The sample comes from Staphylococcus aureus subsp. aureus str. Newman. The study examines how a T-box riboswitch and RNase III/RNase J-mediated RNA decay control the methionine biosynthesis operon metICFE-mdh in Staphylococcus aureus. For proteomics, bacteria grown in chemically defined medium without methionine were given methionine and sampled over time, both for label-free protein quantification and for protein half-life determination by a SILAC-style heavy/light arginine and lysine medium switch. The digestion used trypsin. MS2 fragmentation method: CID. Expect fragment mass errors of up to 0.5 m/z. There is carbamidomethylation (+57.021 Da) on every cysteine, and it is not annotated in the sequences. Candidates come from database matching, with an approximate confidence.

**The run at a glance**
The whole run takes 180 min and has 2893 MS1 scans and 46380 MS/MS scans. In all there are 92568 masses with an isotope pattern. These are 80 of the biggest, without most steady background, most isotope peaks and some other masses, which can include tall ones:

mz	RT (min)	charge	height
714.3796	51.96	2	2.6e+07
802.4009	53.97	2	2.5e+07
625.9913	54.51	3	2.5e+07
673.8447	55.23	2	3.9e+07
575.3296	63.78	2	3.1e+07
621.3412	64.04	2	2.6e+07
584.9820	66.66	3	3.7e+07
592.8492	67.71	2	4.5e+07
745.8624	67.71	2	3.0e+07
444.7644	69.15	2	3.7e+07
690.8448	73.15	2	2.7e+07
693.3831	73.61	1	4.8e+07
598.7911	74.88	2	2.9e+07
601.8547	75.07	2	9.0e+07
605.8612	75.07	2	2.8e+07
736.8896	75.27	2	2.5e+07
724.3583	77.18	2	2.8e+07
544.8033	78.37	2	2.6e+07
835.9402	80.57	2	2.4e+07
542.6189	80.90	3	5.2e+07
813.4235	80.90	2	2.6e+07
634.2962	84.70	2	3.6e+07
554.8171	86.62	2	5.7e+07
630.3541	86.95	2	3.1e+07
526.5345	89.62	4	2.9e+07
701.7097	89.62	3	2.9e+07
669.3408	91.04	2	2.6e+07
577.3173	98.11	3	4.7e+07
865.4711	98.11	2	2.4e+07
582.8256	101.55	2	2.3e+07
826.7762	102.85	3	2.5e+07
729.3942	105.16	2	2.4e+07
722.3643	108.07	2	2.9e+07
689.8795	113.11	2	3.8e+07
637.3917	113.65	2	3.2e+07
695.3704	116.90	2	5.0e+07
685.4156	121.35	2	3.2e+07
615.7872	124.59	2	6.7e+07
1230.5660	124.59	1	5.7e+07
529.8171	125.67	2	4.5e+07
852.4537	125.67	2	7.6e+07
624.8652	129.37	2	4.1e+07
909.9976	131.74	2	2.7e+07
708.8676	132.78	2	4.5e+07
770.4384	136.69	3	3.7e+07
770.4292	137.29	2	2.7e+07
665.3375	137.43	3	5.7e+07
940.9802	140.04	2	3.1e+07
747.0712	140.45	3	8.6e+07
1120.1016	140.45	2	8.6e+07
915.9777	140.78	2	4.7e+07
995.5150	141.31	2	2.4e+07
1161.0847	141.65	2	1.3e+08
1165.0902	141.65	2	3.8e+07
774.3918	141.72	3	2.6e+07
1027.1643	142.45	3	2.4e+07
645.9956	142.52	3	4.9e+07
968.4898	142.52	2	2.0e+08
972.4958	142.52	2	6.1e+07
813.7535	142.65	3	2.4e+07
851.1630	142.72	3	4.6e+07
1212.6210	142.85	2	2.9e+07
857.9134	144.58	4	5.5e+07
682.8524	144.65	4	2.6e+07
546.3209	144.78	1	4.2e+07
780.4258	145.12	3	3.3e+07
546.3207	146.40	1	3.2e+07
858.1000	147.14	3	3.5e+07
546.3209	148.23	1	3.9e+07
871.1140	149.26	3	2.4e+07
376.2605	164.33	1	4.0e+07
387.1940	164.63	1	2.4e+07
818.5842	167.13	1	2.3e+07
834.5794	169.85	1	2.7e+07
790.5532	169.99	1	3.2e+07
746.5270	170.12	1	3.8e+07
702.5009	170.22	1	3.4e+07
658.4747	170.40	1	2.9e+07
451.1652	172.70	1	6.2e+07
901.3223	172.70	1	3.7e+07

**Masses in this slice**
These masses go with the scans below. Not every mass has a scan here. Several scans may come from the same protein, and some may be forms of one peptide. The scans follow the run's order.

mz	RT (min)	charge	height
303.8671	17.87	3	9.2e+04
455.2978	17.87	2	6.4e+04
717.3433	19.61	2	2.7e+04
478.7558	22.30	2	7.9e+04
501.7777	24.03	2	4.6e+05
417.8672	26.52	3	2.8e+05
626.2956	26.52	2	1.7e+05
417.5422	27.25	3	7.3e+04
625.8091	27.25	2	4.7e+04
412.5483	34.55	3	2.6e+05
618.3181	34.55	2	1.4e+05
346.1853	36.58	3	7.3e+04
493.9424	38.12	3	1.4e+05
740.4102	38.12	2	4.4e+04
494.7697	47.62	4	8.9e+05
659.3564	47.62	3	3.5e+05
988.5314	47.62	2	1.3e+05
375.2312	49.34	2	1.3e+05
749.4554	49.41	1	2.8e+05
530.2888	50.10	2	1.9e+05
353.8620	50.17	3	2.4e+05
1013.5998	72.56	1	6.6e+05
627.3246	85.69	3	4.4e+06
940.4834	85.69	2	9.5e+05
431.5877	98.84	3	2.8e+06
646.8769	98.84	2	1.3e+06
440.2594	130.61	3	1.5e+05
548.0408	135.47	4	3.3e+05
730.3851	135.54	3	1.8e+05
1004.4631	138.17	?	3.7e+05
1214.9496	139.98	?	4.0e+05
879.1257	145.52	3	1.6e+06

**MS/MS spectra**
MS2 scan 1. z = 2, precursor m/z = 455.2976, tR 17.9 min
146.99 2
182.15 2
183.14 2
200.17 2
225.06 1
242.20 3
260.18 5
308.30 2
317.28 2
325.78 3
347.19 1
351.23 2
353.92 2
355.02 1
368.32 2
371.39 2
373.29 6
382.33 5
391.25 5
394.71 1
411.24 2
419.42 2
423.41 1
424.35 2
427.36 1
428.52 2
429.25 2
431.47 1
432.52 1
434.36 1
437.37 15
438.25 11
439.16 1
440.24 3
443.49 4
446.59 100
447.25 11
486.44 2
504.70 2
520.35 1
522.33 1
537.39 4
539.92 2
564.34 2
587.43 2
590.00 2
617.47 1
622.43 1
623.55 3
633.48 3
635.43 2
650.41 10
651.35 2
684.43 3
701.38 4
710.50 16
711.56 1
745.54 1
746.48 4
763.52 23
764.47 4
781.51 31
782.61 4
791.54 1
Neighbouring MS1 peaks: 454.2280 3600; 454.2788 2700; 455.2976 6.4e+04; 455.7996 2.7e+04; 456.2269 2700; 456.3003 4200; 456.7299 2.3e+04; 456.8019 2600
Peak assignments: 146.99 (y1); 182.15 (b2-H2O); 242.20 (y2-H2O); 260.18 (y2); 373.29 (y3); 391.25 (y7++); 446.59 (prec-H2O++); 447.25 (prec-NH3++); 486.44 (y4); 537.39 (b5); 623.55 (y5); 633.48 (b6-NH3); 650.41 (b6); 651.35 (b6 13C); 710.50 (y6); 711.56 (y6 13C); 746.48 (b7-NH3); 763.52 (b7); 781.51 (y7); 782.61 (y7 13C)
Likeliest peptide: KASHILIK
Posterior probability: 0.99
Source protein: Foldase protein PrsA (prsA, A6QI23)

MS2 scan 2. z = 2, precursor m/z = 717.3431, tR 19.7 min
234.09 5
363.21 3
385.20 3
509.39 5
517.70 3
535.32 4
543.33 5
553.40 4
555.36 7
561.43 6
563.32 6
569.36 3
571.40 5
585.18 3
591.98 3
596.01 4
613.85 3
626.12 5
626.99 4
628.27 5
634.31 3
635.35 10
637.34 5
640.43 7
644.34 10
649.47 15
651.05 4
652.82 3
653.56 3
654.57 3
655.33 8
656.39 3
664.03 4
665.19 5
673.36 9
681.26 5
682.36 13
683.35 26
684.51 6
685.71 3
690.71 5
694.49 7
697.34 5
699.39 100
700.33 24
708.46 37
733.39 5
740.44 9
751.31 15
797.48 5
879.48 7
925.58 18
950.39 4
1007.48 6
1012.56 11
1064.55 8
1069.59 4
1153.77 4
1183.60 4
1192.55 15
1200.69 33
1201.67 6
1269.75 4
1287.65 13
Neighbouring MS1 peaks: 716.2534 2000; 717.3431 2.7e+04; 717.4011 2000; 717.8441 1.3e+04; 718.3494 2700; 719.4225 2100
Peak assignments: 234.09 (y2); 509.39 (y5); 555.36 (b6); 635.35 (b14-H2O++); 637.34 (y6); 644.34 (b14++); 683.35 (b7); 684.51 (b7 13C); 708.46 (prec-H2O++); 733.39 (y8-H2O); 740.44 (b8); 751.31 (y8); 797.48 (b9); 879.48 (y9); 925.58 (b10); 950.39 (y10); 1007.48 (y11); 1012.56 (b11); 1064.55 (y12); 1069.59 (b12); 1183.60 (b13-NH3); 1192.55 (y13); 1200.69 (b13); 1201.67 (b13 13C); 1269.75 (b14-H2O); 1287.65 (b14)
Likeliest peptide: LKQGGAQGGQSGMSQ
Posterior probability: 0.99
Source protein: Foldase protein PrsA (prsA, A6QI23)

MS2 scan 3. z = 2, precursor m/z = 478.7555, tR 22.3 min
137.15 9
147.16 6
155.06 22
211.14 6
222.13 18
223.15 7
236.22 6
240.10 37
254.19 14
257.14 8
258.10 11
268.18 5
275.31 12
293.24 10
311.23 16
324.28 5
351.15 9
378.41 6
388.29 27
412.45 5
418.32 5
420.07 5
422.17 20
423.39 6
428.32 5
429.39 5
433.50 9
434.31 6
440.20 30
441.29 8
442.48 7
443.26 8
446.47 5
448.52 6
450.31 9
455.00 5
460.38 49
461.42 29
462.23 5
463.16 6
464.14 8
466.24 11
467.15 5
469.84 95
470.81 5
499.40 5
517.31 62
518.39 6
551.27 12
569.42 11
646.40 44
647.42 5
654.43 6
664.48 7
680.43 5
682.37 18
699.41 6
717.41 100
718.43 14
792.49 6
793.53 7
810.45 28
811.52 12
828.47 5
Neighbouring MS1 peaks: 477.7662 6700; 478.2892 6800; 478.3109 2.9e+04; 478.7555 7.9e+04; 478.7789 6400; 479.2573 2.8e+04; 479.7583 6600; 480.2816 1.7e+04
Peak assignments: 147.16 (y1); 222.13 (b2-H2O); 240.10 (b2); 257.14 (y2-H2O); 258.10 (y2-NH3); 275.31 (y2); 293.24 (b3-H2O); 311.23 (b3); 388.29 (y3); 422.17 (b4-H2O); 440.20 (b4); 441.29 (b4 13C); 469.84 (prec-H2O++); 499.40 (y4-H2O); 517.31 (y4); 518.39 (y4 13C); 551.27 (b5-H2O); 569.42 (b5); 646.40 (y5); 647.42 (y5 13C); 682.37 (b6); 699.41 (y6-H2O); 717.41 (y6); 718.43 (y6 13C); 792.49 (b7-H2O); 810.45 (b7); 811.52 (b7 13C); 828.47 (y7-NH3)
Likeliest peptide: [-17.0265]-QKAEEIQK
Posterior probability: 0.99
Source protein: Foldase protein PrsA (prsA, A6QI23)

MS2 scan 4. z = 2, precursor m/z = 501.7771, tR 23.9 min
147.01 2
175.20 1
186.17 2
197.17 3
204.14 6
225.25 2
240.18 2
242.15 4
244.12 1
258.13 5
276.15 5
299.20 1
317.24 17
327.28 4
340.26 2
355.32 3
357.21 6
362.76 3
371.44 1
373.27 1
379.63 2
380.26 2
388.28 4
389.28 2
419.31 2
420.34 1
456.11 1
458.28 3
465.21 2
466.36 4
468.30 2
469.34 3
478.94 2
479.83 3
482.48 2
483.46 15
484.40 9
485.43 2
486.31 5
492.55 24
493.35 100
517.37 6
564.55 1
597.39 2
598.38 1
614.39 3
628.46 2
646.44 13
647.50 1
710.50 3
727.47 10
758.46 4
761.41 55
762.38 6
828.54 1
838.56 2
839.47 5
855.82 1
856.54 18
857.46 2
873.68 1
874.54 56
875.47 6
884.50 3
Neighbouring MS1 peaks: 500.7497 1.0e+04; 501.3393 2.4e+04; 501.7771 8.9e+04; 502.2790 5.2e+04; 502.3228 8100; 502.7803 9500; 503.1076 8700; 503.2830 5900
Peak assignments: 225.25 (b2-NH3); 242.15 (b2); 258.13 (y2-H2O); 276.15 (y2); 357.21 (b3); 389.28 (y3); 458.28 (a4); 469.34 (b4-NH3); 486.31 (b4); 492.55 (prec-H2O++); 517.37 (y4); 597.39 (b5-NH3); 614.39 (b5); 628.46 (y5-H2O); 646.44 (y5); 647.50 (y5 13C); 710.50 (b6-NH3); 727.47 (b6); 761.41 (y6); 762.38 (y6 13C); 839.47 (b7-NH3); 856.54 (b7); 874.54 (y7); 875.47 (y7 13C)
Likeliest peptide: KIDEQIEK
Posterior probability: 0.99
Source protein: Foldase protein PrsA (prsA, A6QI23)

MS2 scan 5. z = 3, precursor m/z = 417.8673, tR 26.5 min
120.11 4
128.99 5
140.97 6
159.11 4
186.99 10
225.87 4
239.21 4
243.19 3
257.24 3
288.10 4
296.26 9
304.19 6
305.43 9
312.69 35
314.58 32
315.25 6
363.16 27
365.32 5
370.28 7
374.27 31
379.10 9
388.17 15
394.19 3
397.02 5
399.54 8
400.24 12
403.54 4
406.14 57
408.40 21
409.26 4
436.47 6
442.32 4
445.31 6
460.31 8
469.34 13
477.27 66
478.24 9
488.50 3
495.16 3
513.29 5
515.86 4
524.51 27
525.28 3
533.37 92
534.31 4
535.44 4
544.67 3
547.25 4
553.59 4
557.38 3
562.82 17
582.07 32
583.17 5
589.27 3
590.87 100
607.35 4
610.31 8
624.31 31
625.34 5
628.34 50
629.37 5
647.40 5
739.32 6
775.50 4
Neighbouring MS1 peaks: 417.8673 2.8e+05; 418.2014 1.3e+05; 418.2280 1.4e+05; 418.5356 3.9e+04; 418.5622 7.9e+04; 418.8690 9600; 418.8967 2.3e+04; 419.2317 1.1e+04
Peak assignments: 120.11 (imm(F)); 159.11 (a2); 186.99 (b2); 257.24 (b5++); 312.69 (y5++); 314.58 (b6++); 315.25 (b3); 363.16 (y3); 370.28 (y6++); 379.10 (b7-H2O++); 388.17 (b7++); 445.31 (b8++); 460.31 (y8-H2O++ or y4-NH3); 469.34 (y8++); 477.27 (y4); 478.24 (y4 13C); 513.29 (b5); 524.51 (y9-H2O++); 533.37 (y9++); 590.87 (y10++); 610.31 (b6-H2O); 624.31 (y5); 625.34 (y5 13C); 628.34 (b6); 629.37 (b6 13C); 739.32 (y6); 775.50 (b7)
Likeliest peptide: ADKPTDFNSEK
Posterior probability: 0.99
Source protein: Foldase protein PrsA (prsA, A6QI23)

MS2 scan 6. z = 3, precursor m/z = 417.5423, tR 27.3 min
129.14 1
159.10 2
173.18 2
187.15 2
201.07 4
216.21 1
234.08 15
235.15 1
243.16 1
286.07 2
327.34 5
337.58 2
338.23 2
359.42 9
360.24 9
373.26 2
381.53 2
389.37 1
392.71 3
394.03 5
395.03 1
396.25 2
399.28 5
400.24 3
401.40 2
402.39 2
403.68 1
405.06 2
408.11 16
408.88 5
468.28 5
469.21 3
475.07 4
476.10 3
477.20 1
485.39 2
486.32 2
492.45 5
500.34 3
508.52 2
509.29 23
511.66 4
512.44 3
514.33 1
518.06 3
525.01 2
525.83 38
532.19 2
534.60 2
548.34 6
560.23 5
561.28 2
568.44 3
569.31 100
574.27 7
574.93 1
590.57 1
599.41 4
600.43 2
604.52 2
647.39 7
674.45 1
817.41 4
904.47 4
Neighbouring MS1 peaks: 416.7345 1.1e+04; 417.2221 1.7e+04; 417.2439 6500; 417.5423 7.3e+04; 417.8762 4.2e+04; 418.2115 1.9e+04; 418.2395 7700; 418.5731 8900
Peak assignments: 173.18 (a2); 201.07 (b2); 234.08 (y2); 468.28 (y8++); 509.29 (b9++); 525.83 (y9++); 532.19 (b5); 569.31 (y10++)
Likeliest peptide: ISDSEIKEDSK
Posterior probability: 0.99
Source protein: Foldase protein PrsA (prsA, A6QI23)

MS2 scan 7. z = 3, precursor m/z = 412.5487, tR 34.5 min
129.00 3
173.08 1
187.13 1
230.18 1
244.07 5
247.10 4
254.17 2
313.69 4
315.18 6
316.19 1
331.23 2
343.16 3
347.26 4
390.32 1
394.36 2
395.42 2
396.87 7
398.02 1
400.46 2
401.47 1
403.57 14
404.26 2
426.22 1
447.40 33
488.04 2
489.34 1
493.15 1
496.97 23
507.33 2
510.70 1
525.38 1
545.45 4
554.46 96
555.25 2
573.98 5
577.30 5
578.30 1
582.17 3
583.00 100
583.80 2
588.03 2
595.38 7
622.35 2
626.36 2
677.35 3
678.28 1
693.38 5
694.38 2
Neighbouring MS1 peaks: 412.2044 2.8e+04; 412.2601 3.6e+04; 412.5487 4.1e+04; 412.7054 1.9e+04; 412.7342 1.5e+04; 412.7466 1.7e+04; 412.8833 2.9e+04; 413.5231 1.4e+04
Peak assignments: 244.07 (b3); 315.18 (a4); 343.16 (b4); 347.26 (y6++); 396.87 (y7++); 447.40 (y8++); 496.97 (y9++); 507.33 (y4); 554.46 (y10++); 583.00 (y11++); 622.35 (y5); 693.38 (y6); 694.38 (y6 13C)
Likeliest peptide: AGDVTVADTMKK
Posterior probability: 0.99
Source protein: Foldase protein PrsA (prsA, A6QI23)

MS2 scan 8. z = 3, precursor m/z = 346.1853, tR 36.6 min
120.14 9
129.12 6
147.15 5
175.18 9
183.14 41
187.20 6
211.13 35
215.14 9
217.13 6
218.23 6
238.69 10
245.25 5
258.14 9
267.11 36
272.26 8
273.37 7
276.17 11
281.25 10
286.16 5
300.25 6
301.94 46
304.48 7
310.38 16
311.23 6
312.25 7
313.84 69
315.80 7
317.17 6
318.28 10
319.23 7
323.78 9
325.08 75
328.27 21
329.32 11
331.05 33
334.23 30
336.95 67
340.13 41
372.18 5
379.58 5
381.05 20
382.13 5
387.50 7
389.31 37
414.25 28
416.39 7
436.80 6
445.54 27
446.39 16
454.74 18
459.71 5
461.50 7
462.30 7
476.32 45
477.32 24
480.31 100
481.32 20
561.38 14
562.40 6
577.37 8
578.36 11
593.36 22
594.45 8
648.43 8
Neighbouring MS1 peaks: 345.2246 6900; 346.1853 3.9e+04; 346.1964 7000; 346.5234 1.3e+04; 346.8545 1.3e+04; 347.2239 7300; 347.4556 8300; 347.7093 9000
Peak assignments: 147.15 (y1); 238.69 (b4++); 258.14 (b2); 281.25 (y5++); 325.08 (y6++); 336.95 (b6-H2O++); 389.31 (b3 or b7++); 454.74 (y8++); 476.32 (b4); 561.38 (y5); 562.40 (y5 13C); 648.43 (y6)
Likeliest peptide: EKMSDVSLK
Posterior probability: 0.25
Source protein: Cell cycle protein GpsB (gpsB, A0A0U1MMR6), if the peptide is right

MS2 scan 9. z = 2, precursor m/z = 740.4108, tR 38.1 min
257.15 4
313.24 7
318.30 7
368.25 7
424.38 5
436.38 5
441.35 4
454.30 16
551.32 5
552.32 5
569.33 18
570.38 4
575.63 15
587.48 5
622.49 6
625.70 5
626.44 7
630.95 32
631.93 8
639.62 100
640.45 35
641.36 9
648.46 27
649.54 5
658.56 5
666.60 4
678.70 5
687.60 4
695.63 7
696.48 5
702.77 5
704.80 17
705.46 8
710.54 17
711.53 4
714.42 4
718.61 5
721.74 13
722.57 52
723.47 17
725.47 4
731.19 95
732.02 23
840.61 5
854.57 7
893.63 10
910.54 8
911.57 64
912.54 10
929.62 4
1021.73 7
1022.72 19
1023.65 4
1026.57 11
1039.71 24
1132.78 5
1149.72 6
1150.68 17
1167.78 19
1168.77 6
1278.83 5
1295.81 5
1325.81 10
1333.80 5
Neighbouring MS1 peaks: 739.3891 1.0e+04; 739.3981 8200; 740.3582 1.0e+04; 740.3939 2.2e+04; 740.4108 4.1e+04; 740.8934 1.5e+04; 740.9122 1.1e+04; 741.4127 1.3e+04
Peak assignments: 313.24 (b3); 318.30 (y2); 424.38 (b4-NH3); 436.38 (y3-H2O); 441.35 (b4); 454.30 (y3); 569.33 (b5 or y4); 575.63 (y10-H2O++); 622.49 (y5-H2O); 626.44 (b6); 639.62 (y11-H2O++); 640.45 (y5); 641.36 (y5 13C); 648.46 (y11++); 731.19 (prec-H2O++); 840.61 (b8); 854.57 (y7); 893.63 (b9-H2O or y8-H2O); 911.57 (y8); 912.54 (y8 13C); 1021.73 (y9-H2O); 1026.57 (b10); 1039.71 (y9); 1149.72 (y10-H2O); 1150.68 (y10-NH3); 1167.78 (y10); 1168.77 (y10 13C); 1278.83 (y11-NH3); 1295.81 (y11); 1325.81 (b12)
Likeliest peptide: ALQQQGLTADK[+8.0142]YK[+8.0142]
Posterior probability: 0.99
Source protein: Foldase protein PrsA (prsA, A6QI23)

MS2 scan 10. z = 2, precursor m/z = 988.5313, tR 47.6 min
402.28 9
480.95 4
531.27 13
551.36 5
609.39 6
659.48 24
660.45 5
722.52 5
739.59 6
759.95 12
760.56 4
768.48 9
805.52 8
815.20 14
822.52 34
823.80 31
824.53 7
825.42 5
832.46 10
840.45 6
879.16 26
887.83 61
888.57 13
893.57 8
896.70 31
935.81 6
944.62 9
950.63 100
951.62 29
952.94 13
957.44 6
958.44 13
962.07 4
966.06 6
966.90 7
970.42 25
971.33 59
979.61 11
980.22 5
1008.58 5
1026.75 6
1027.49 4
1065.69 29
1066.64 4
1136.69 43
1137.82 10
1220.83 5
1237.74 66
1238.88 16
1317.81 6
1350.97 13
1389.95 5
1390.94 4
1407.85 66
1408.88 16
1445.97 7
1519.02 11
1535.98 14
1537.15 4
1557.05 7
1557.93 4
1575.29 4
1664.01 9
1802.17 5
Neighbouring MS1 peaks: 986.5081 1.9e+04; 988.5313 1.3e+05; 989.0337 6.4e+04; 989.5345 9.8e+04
Compared with scan 9, the neutral mass is about 496.24 Da heavier. Shared peaks include scan 9's b8 and b10. Shifted by that mass: scan 9's y3 to 950.63 (y7 here), y5 to 1136.69 (y9 here), y7 to 1350.97 (y11 here), y8 to 1407.85 (y12 here), y9 to 1535.98 (y13 here).
Peak assignments: 402.28 (y3); 531.27 (y4); 551.36 (b5-H2O); 609.39 (b6-NH3); 659.48 (y5); 660.45 (y5 13C); 722.52 (b7-NH3); 739.59 (b7); 768.48 (y13++); 805.52 (y6-NH3); 822.52 (y6); 823.80 (y14-H2O++); 832.46 (y14++); 840.45 (b8); 887.83 (y15-H2O++); 893.57 (b9-H2O); 896.70 (y15++); 950.63 (y7); 951.62 (y7 13C); 979.61 (prec-H2O++); 1008.58 (b10-H2O); 1026.75 (b10); 1065.69 (y8); 1066.64 (y8 13C); 1136.69 (y9); 1137.82 (y9 13C); 1220.83 (y10-NH3); 1237.74 (y10); 1238.88 (y10 13C); 1317.81 (b12); 1350.97 (y11); 1389.95 (y12-H2O); 1390.94 (y12-H2O 13C); 1407.85 (y12); 1408.88 (y12 13C); 1445.97 (b13); 1535.98 (y13); 1537.15 (y13 13C); 1664.01 (y14); 1802.17 (b16)
Likeliest peptide: ALQQQGLTADKYKENLR
Posterior probability: 0.99
Source protein: Foldase protein PrsA (prsA, A6QI23)

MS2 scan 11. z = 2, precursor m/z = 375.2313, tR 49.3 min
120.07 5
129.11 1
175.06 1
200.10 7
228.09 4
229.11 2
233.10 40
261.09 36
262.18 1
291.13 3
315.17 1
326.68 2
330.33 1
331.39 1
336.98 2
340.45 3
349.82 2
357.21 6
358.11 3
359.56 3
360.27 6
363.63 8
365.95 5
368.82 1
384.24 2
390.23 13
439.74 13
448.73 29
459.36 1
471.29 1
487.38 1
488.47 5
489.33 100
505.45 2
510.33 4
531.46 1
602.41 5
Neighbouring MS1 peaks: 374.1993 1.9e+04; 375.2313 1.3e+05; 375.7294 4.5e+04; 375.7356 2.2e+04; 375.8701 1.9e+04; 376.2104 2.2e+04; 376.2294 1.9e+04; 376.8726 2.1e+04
Peak assignments: 233.10 (a2); 261.09 (b2); 291.13 (y3); 360.27 (b3); 390.23 (y4); 489.33 (y5); 602.41 (y6)
Likeliest peptide: FLVVSGK
Posterior probability: 0.99
Source protein: Capsular polysaccharide synthesis enzyme CapF (capF, A0A0H3KDF0)

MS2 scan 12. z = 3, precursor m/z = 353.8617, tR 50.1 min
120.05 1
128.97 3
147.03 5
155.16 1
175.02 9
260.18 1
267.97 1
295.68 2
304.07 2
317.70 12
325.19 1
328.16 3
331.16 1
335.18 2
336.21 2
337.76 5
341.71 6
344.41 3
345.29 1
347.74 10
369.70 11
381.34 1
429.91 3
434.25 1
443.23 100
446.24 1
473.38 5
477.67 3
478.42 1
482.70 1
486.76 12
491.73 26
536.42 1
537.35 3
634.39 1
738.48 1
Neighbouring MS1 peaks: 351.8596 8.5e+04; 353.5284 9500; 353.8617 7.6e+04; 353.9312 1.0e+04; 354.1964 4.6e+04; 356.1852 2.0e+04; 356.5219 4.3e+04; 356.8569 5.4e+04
Peak assignments: 147.03 (a2); 175.02 (b2); 304.07 (b3-H2O); 347.74 (prec-H2O+++); 369.70 (y6++); 443.23 (y7++); 477.67 (y8-H2O++); 486.76 (y8++)
Likeliest peptide: SSFGYHIIK[+8.0142]
Posterior probability: 0.99
Source protein: Foldase protein PrsA (prsA, A6QI23)

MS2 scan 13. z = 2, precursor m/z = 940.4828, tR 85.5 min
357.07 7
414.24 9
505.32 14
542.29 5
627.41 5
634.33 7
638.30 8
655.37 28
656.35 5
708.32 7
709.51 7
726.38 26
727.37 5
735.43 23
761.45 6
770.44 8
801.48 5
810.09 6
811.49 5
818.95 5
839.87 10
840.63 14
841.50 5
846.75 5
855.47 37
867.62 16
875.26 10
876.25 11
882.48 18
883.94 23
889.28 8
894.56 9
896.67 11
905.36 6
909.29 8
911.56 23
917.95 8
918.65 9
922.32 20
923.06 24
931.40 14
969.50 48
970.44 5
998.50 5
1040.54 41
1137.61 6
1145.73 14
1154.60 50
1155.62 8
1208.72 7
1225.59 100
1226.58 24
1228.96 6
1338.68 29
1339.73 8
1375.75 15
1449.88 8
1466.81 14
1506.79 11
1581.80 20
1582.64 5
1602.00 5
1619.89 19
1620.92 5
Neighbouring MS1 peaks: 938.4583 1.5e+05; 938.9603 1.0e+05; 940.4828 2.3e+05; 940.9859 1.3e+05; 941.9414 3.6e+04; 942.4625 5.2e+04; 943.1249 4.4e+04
Peak assignments: 414.24 (b4); 505.32 (y4); 542.29 (b5); 627.41 (a6); 634.33 (y5); 638.30 (b6-NH3); 655.37 (b6); 656.35 (b6 13C); 708.32 (b7-H2O); 709.51 (b7-NH3); 726.38 (b7); 727.37 (b7 13C); 735.43 (y6); 840.63 (b8); 841.50 (b8 13C); 855.47 (y15++); 867.62 (b16++); 882.48 (y7); 883.94 (y16++); 894.56 (b9-NH3); 911.56 (b9); 931.40 (prec-H2O++); 969.50 (y8); 970.44 (y8 13C); 998.50 (b10); 1040.54 (y9); 1137.61 (y10-NH3); 1145.73 (b11); 1154.60 (y10); 1155.62 (y10 13C); 1208.72 (y11-NH3); 1225.59 (y11); 1226.58 (y11 13C); 1338.68 (y12); 1339.73 (y12 13C); 1375.75 (b13); 1449.88 (y13-NH3); 1466.81 (y13); 1506.79 (b14); 1581.80 (y14); 1582.64 (y14 13C); 1619.89 (b15); 1620.92 (b15 13C)
Likeliest peptide: IGKDQIANASFTEMLNK
Posterior probability: 0.99
Source protein: Foldase protein PrsA (prsA, A6QI23)

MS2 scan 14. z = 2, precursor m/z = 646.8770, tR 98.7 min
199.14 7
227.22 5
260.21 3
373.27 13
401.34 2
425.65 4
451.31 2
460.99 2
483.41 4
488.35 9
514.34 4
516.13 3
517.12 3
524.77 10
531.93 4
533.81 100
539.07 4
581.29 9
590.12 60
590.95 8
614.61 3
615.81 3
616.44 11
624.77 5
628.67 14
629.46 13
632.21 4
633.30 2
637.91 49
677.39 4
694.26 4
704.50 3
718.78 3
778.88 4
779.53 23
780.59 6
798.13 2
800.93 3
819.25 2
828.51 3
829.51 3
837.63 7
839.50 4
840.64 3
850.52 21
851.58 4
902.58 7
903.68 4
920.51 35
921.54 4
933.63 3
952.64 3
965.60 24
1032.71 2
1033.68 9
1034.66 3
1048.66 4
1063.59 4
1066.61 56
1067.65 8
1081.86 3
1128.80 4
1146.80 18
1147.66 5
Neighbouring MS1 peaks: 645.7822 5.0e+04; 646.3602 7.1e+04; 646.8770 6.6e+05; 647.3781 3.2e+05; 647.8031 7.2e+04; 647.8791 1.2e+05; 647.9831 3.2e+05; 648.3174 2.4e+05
Peak assignments: 199.14 (a2); 227.22 (b2); 260.21 (y2); 373.27 (y3); 483.41 (y8++); 488.35 (y4); 514.34 (b5); 524.77 (y9-H2O++); 533.81 (y9++); 581.29 (y10-H2O++); 590.12 (y10++); 616.44 (y5); 637.91 (prec-H2O++); 677.39 (b6); 779.53 (y6); 780.59 (y6 13C); 850.52 (y7); 851.58 (y7 13C); 902.58 (b8-H2O); 903.68 (b8-H2O 13C); 920.51 (b8); 921.54 (b8 13C); 965.60 (y8); 1033.68 (b9); 1034.66 (b9 13C); 1048.66 (y9-H2O); 1066.61 (y9); 1067.65 (y9 13C); 1146.80 (b10); 1147.66 (b10 13C)
Likeliest peptide: LLTDAYKDLLK
Posterior probability: 0.99
Source protein: Foldase protein PrsA (prsA, A6QI23)

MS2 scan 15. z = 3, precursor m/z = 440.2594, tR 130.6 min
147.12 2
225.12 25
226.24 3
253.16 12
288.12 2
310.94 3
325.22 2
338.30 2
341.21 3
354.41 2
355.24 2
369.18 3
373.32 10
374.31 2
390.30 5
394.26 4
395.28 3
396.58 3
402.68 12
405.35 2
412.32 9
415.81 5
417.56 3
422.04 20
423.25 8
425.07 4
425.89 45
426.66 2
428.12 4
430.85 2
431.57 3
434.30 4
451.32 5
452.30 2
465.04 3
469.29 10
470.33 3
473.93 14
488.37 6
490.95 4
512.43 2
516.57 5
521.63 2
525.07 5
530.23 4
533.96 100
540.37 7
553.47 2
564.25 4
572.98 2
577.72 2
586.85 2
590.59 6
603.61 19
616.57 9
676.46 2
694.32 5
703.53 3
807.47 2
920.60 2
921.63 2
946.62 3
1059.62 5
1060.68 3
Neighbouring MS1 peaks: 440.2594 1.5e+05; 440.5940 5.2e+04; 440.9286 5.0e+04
Against scan 14, this peptide measures about 26.02 Da heavier. The peaks in common include scan 14's y3, y4, y5, y9++ and y10++. Moved by the same mass: that scan's b2 to 253.16, b5 to 540.37, b6 to 703.53, b8 to 946.62, b9 to 1059.62.
Peak assignments: 147.12 (y1); 225.12 (a2); 253.16 (b2); 354.41 (b3); 373.32 (y3); 374.31 (y3 13C); 390.30 (y6++); 425.89 (y7++); 451.32 (b4-H2O); 452.30 (b4-H2O 13C); 469.29 (b4); 473.93 (b8++); 488.37 (y4); 533.96 (y9++); 540.37 (b5); 586.85 (b10++); 590.59 (y10++); 616.57 (y5); 703.53 (b6); 946.62 (b8); 1059.62 (b9); 1060.68 (b9 13C)
Likeliest peptide: [+26.0157]-LLTDAYKDLLK
Posterior probability: 0.85
Source protein: Foldase protein PrsA (prsA, A6QI23)

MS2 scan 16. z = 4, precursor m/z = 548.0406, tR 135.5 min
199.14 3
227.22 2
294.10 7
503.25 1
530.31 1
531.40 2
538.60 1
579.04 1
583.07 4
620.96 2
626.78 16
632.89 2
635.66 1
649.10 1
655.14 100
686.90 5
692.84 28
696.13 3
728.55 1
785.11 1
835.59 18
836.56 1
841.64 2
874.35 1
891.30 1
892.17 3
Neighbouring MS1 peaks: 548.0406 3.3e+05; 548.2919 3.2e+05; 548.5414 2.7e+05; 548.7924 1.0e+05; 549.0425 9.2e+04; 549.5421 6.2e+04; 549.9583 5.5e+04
Peak assignments: 199.14 (a2); 227.22 (b2); 294.10 (y2); 583.07 (y14+++); 632.89 (b16+++); 655.14 (y16+++); 692.84 (y11++ or y17+++); 841.64 (b14++)
Likeliest peptide: LLTDAYKDLLKEYDVDFK
Posterior probability: 0.99
Source protein: Foldase protein PrsA (prsA, A6QI23)

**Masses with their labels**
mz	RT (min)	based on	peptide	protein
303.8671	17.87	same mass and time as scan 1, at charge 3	KASHILIK	prsA
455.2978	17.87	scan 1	KASHILIK	prsA
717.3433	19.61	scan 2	LKQGGAQGGQSGMSQ	prsA
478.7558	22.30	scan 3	[-17.0265]-QKAEEIQK	prsA
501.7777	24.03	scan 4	KIDEQIEK	prsA
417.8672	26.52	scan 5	ADKPTDFNSEK	prsA
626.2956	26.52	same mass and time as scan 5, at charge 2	ADKPTDFNSEK	prsA
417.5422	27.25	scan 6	ISDSEIKEDSK	prsA
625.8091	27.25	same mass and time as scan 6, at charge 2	ISDSEIKEDSK	prsA
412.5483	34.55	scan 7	AGDVTVADTMKK	prsA
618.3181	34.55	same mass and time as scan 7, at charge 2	AGDVTVADTMKK	prsA
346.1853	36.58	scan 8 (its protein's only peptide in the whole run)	EKMSDVSLK (only a guess)	gpsB, if the peptide is right (rests on one peptide)
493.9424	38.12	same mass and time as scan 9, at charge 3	ALQQQGLTADK[+8.0142]YK[+8.0142]	prsA
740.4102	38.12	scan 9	ALQQQGLTADK[+8.0142]YK[+8.0142]	prsA
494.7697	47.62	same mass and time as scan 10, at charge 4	ALQQQGLTADKYKENLR	prsA
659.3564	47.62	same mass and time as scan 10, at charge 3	ALQQQGLTADKYKENLR	prsA
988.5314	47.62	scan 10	ALQQQGLTADKYKENLR	prsA
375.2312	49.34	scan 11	FLVVSGK	capF
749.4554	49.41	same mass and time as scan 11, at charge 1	FLVVSGK	capF
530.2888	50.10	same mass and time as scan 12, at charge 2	SSFGYHIIK[+8.0142]	prsA
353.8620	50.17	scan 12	SSFGYHIIK[+8.0142]	prsA
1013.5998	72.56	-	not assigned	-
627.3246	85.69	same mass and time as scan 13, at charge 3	IGKDQIANASFTEMLNK	prsA
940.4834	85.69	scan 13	IGKDQIANASFTEMLNK	prsA
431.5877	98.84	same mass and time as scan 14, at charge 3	LLTDAYKDLLK	prsA
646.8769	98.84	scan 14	LLTDAYKDLLK	prsA
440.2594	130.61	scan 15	[+26.0157]-LLTDAYKDLLK	prsA
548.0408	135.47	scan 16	LLTDAYKDLLKEYDVDFK	prsA
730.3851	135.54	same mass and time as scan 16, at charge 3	LLTDAYKDLLKEYDVDFK	prsA
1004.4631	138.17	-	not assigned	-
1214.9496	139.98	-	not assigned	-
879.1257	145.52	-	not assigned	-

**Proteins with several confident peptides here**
- Scans 1, 2, 3, 4, 5, 6, 7, 9, 10, 12, 13, 14, 15 and 16: 13 peptides of Foldase protein PrsA (prsA, A6QI23). These scans cover residues 38-66, 80-87, 101-117, 132-150, 168-175, 234-253, 271-288 and 306-320 of its 320 residues.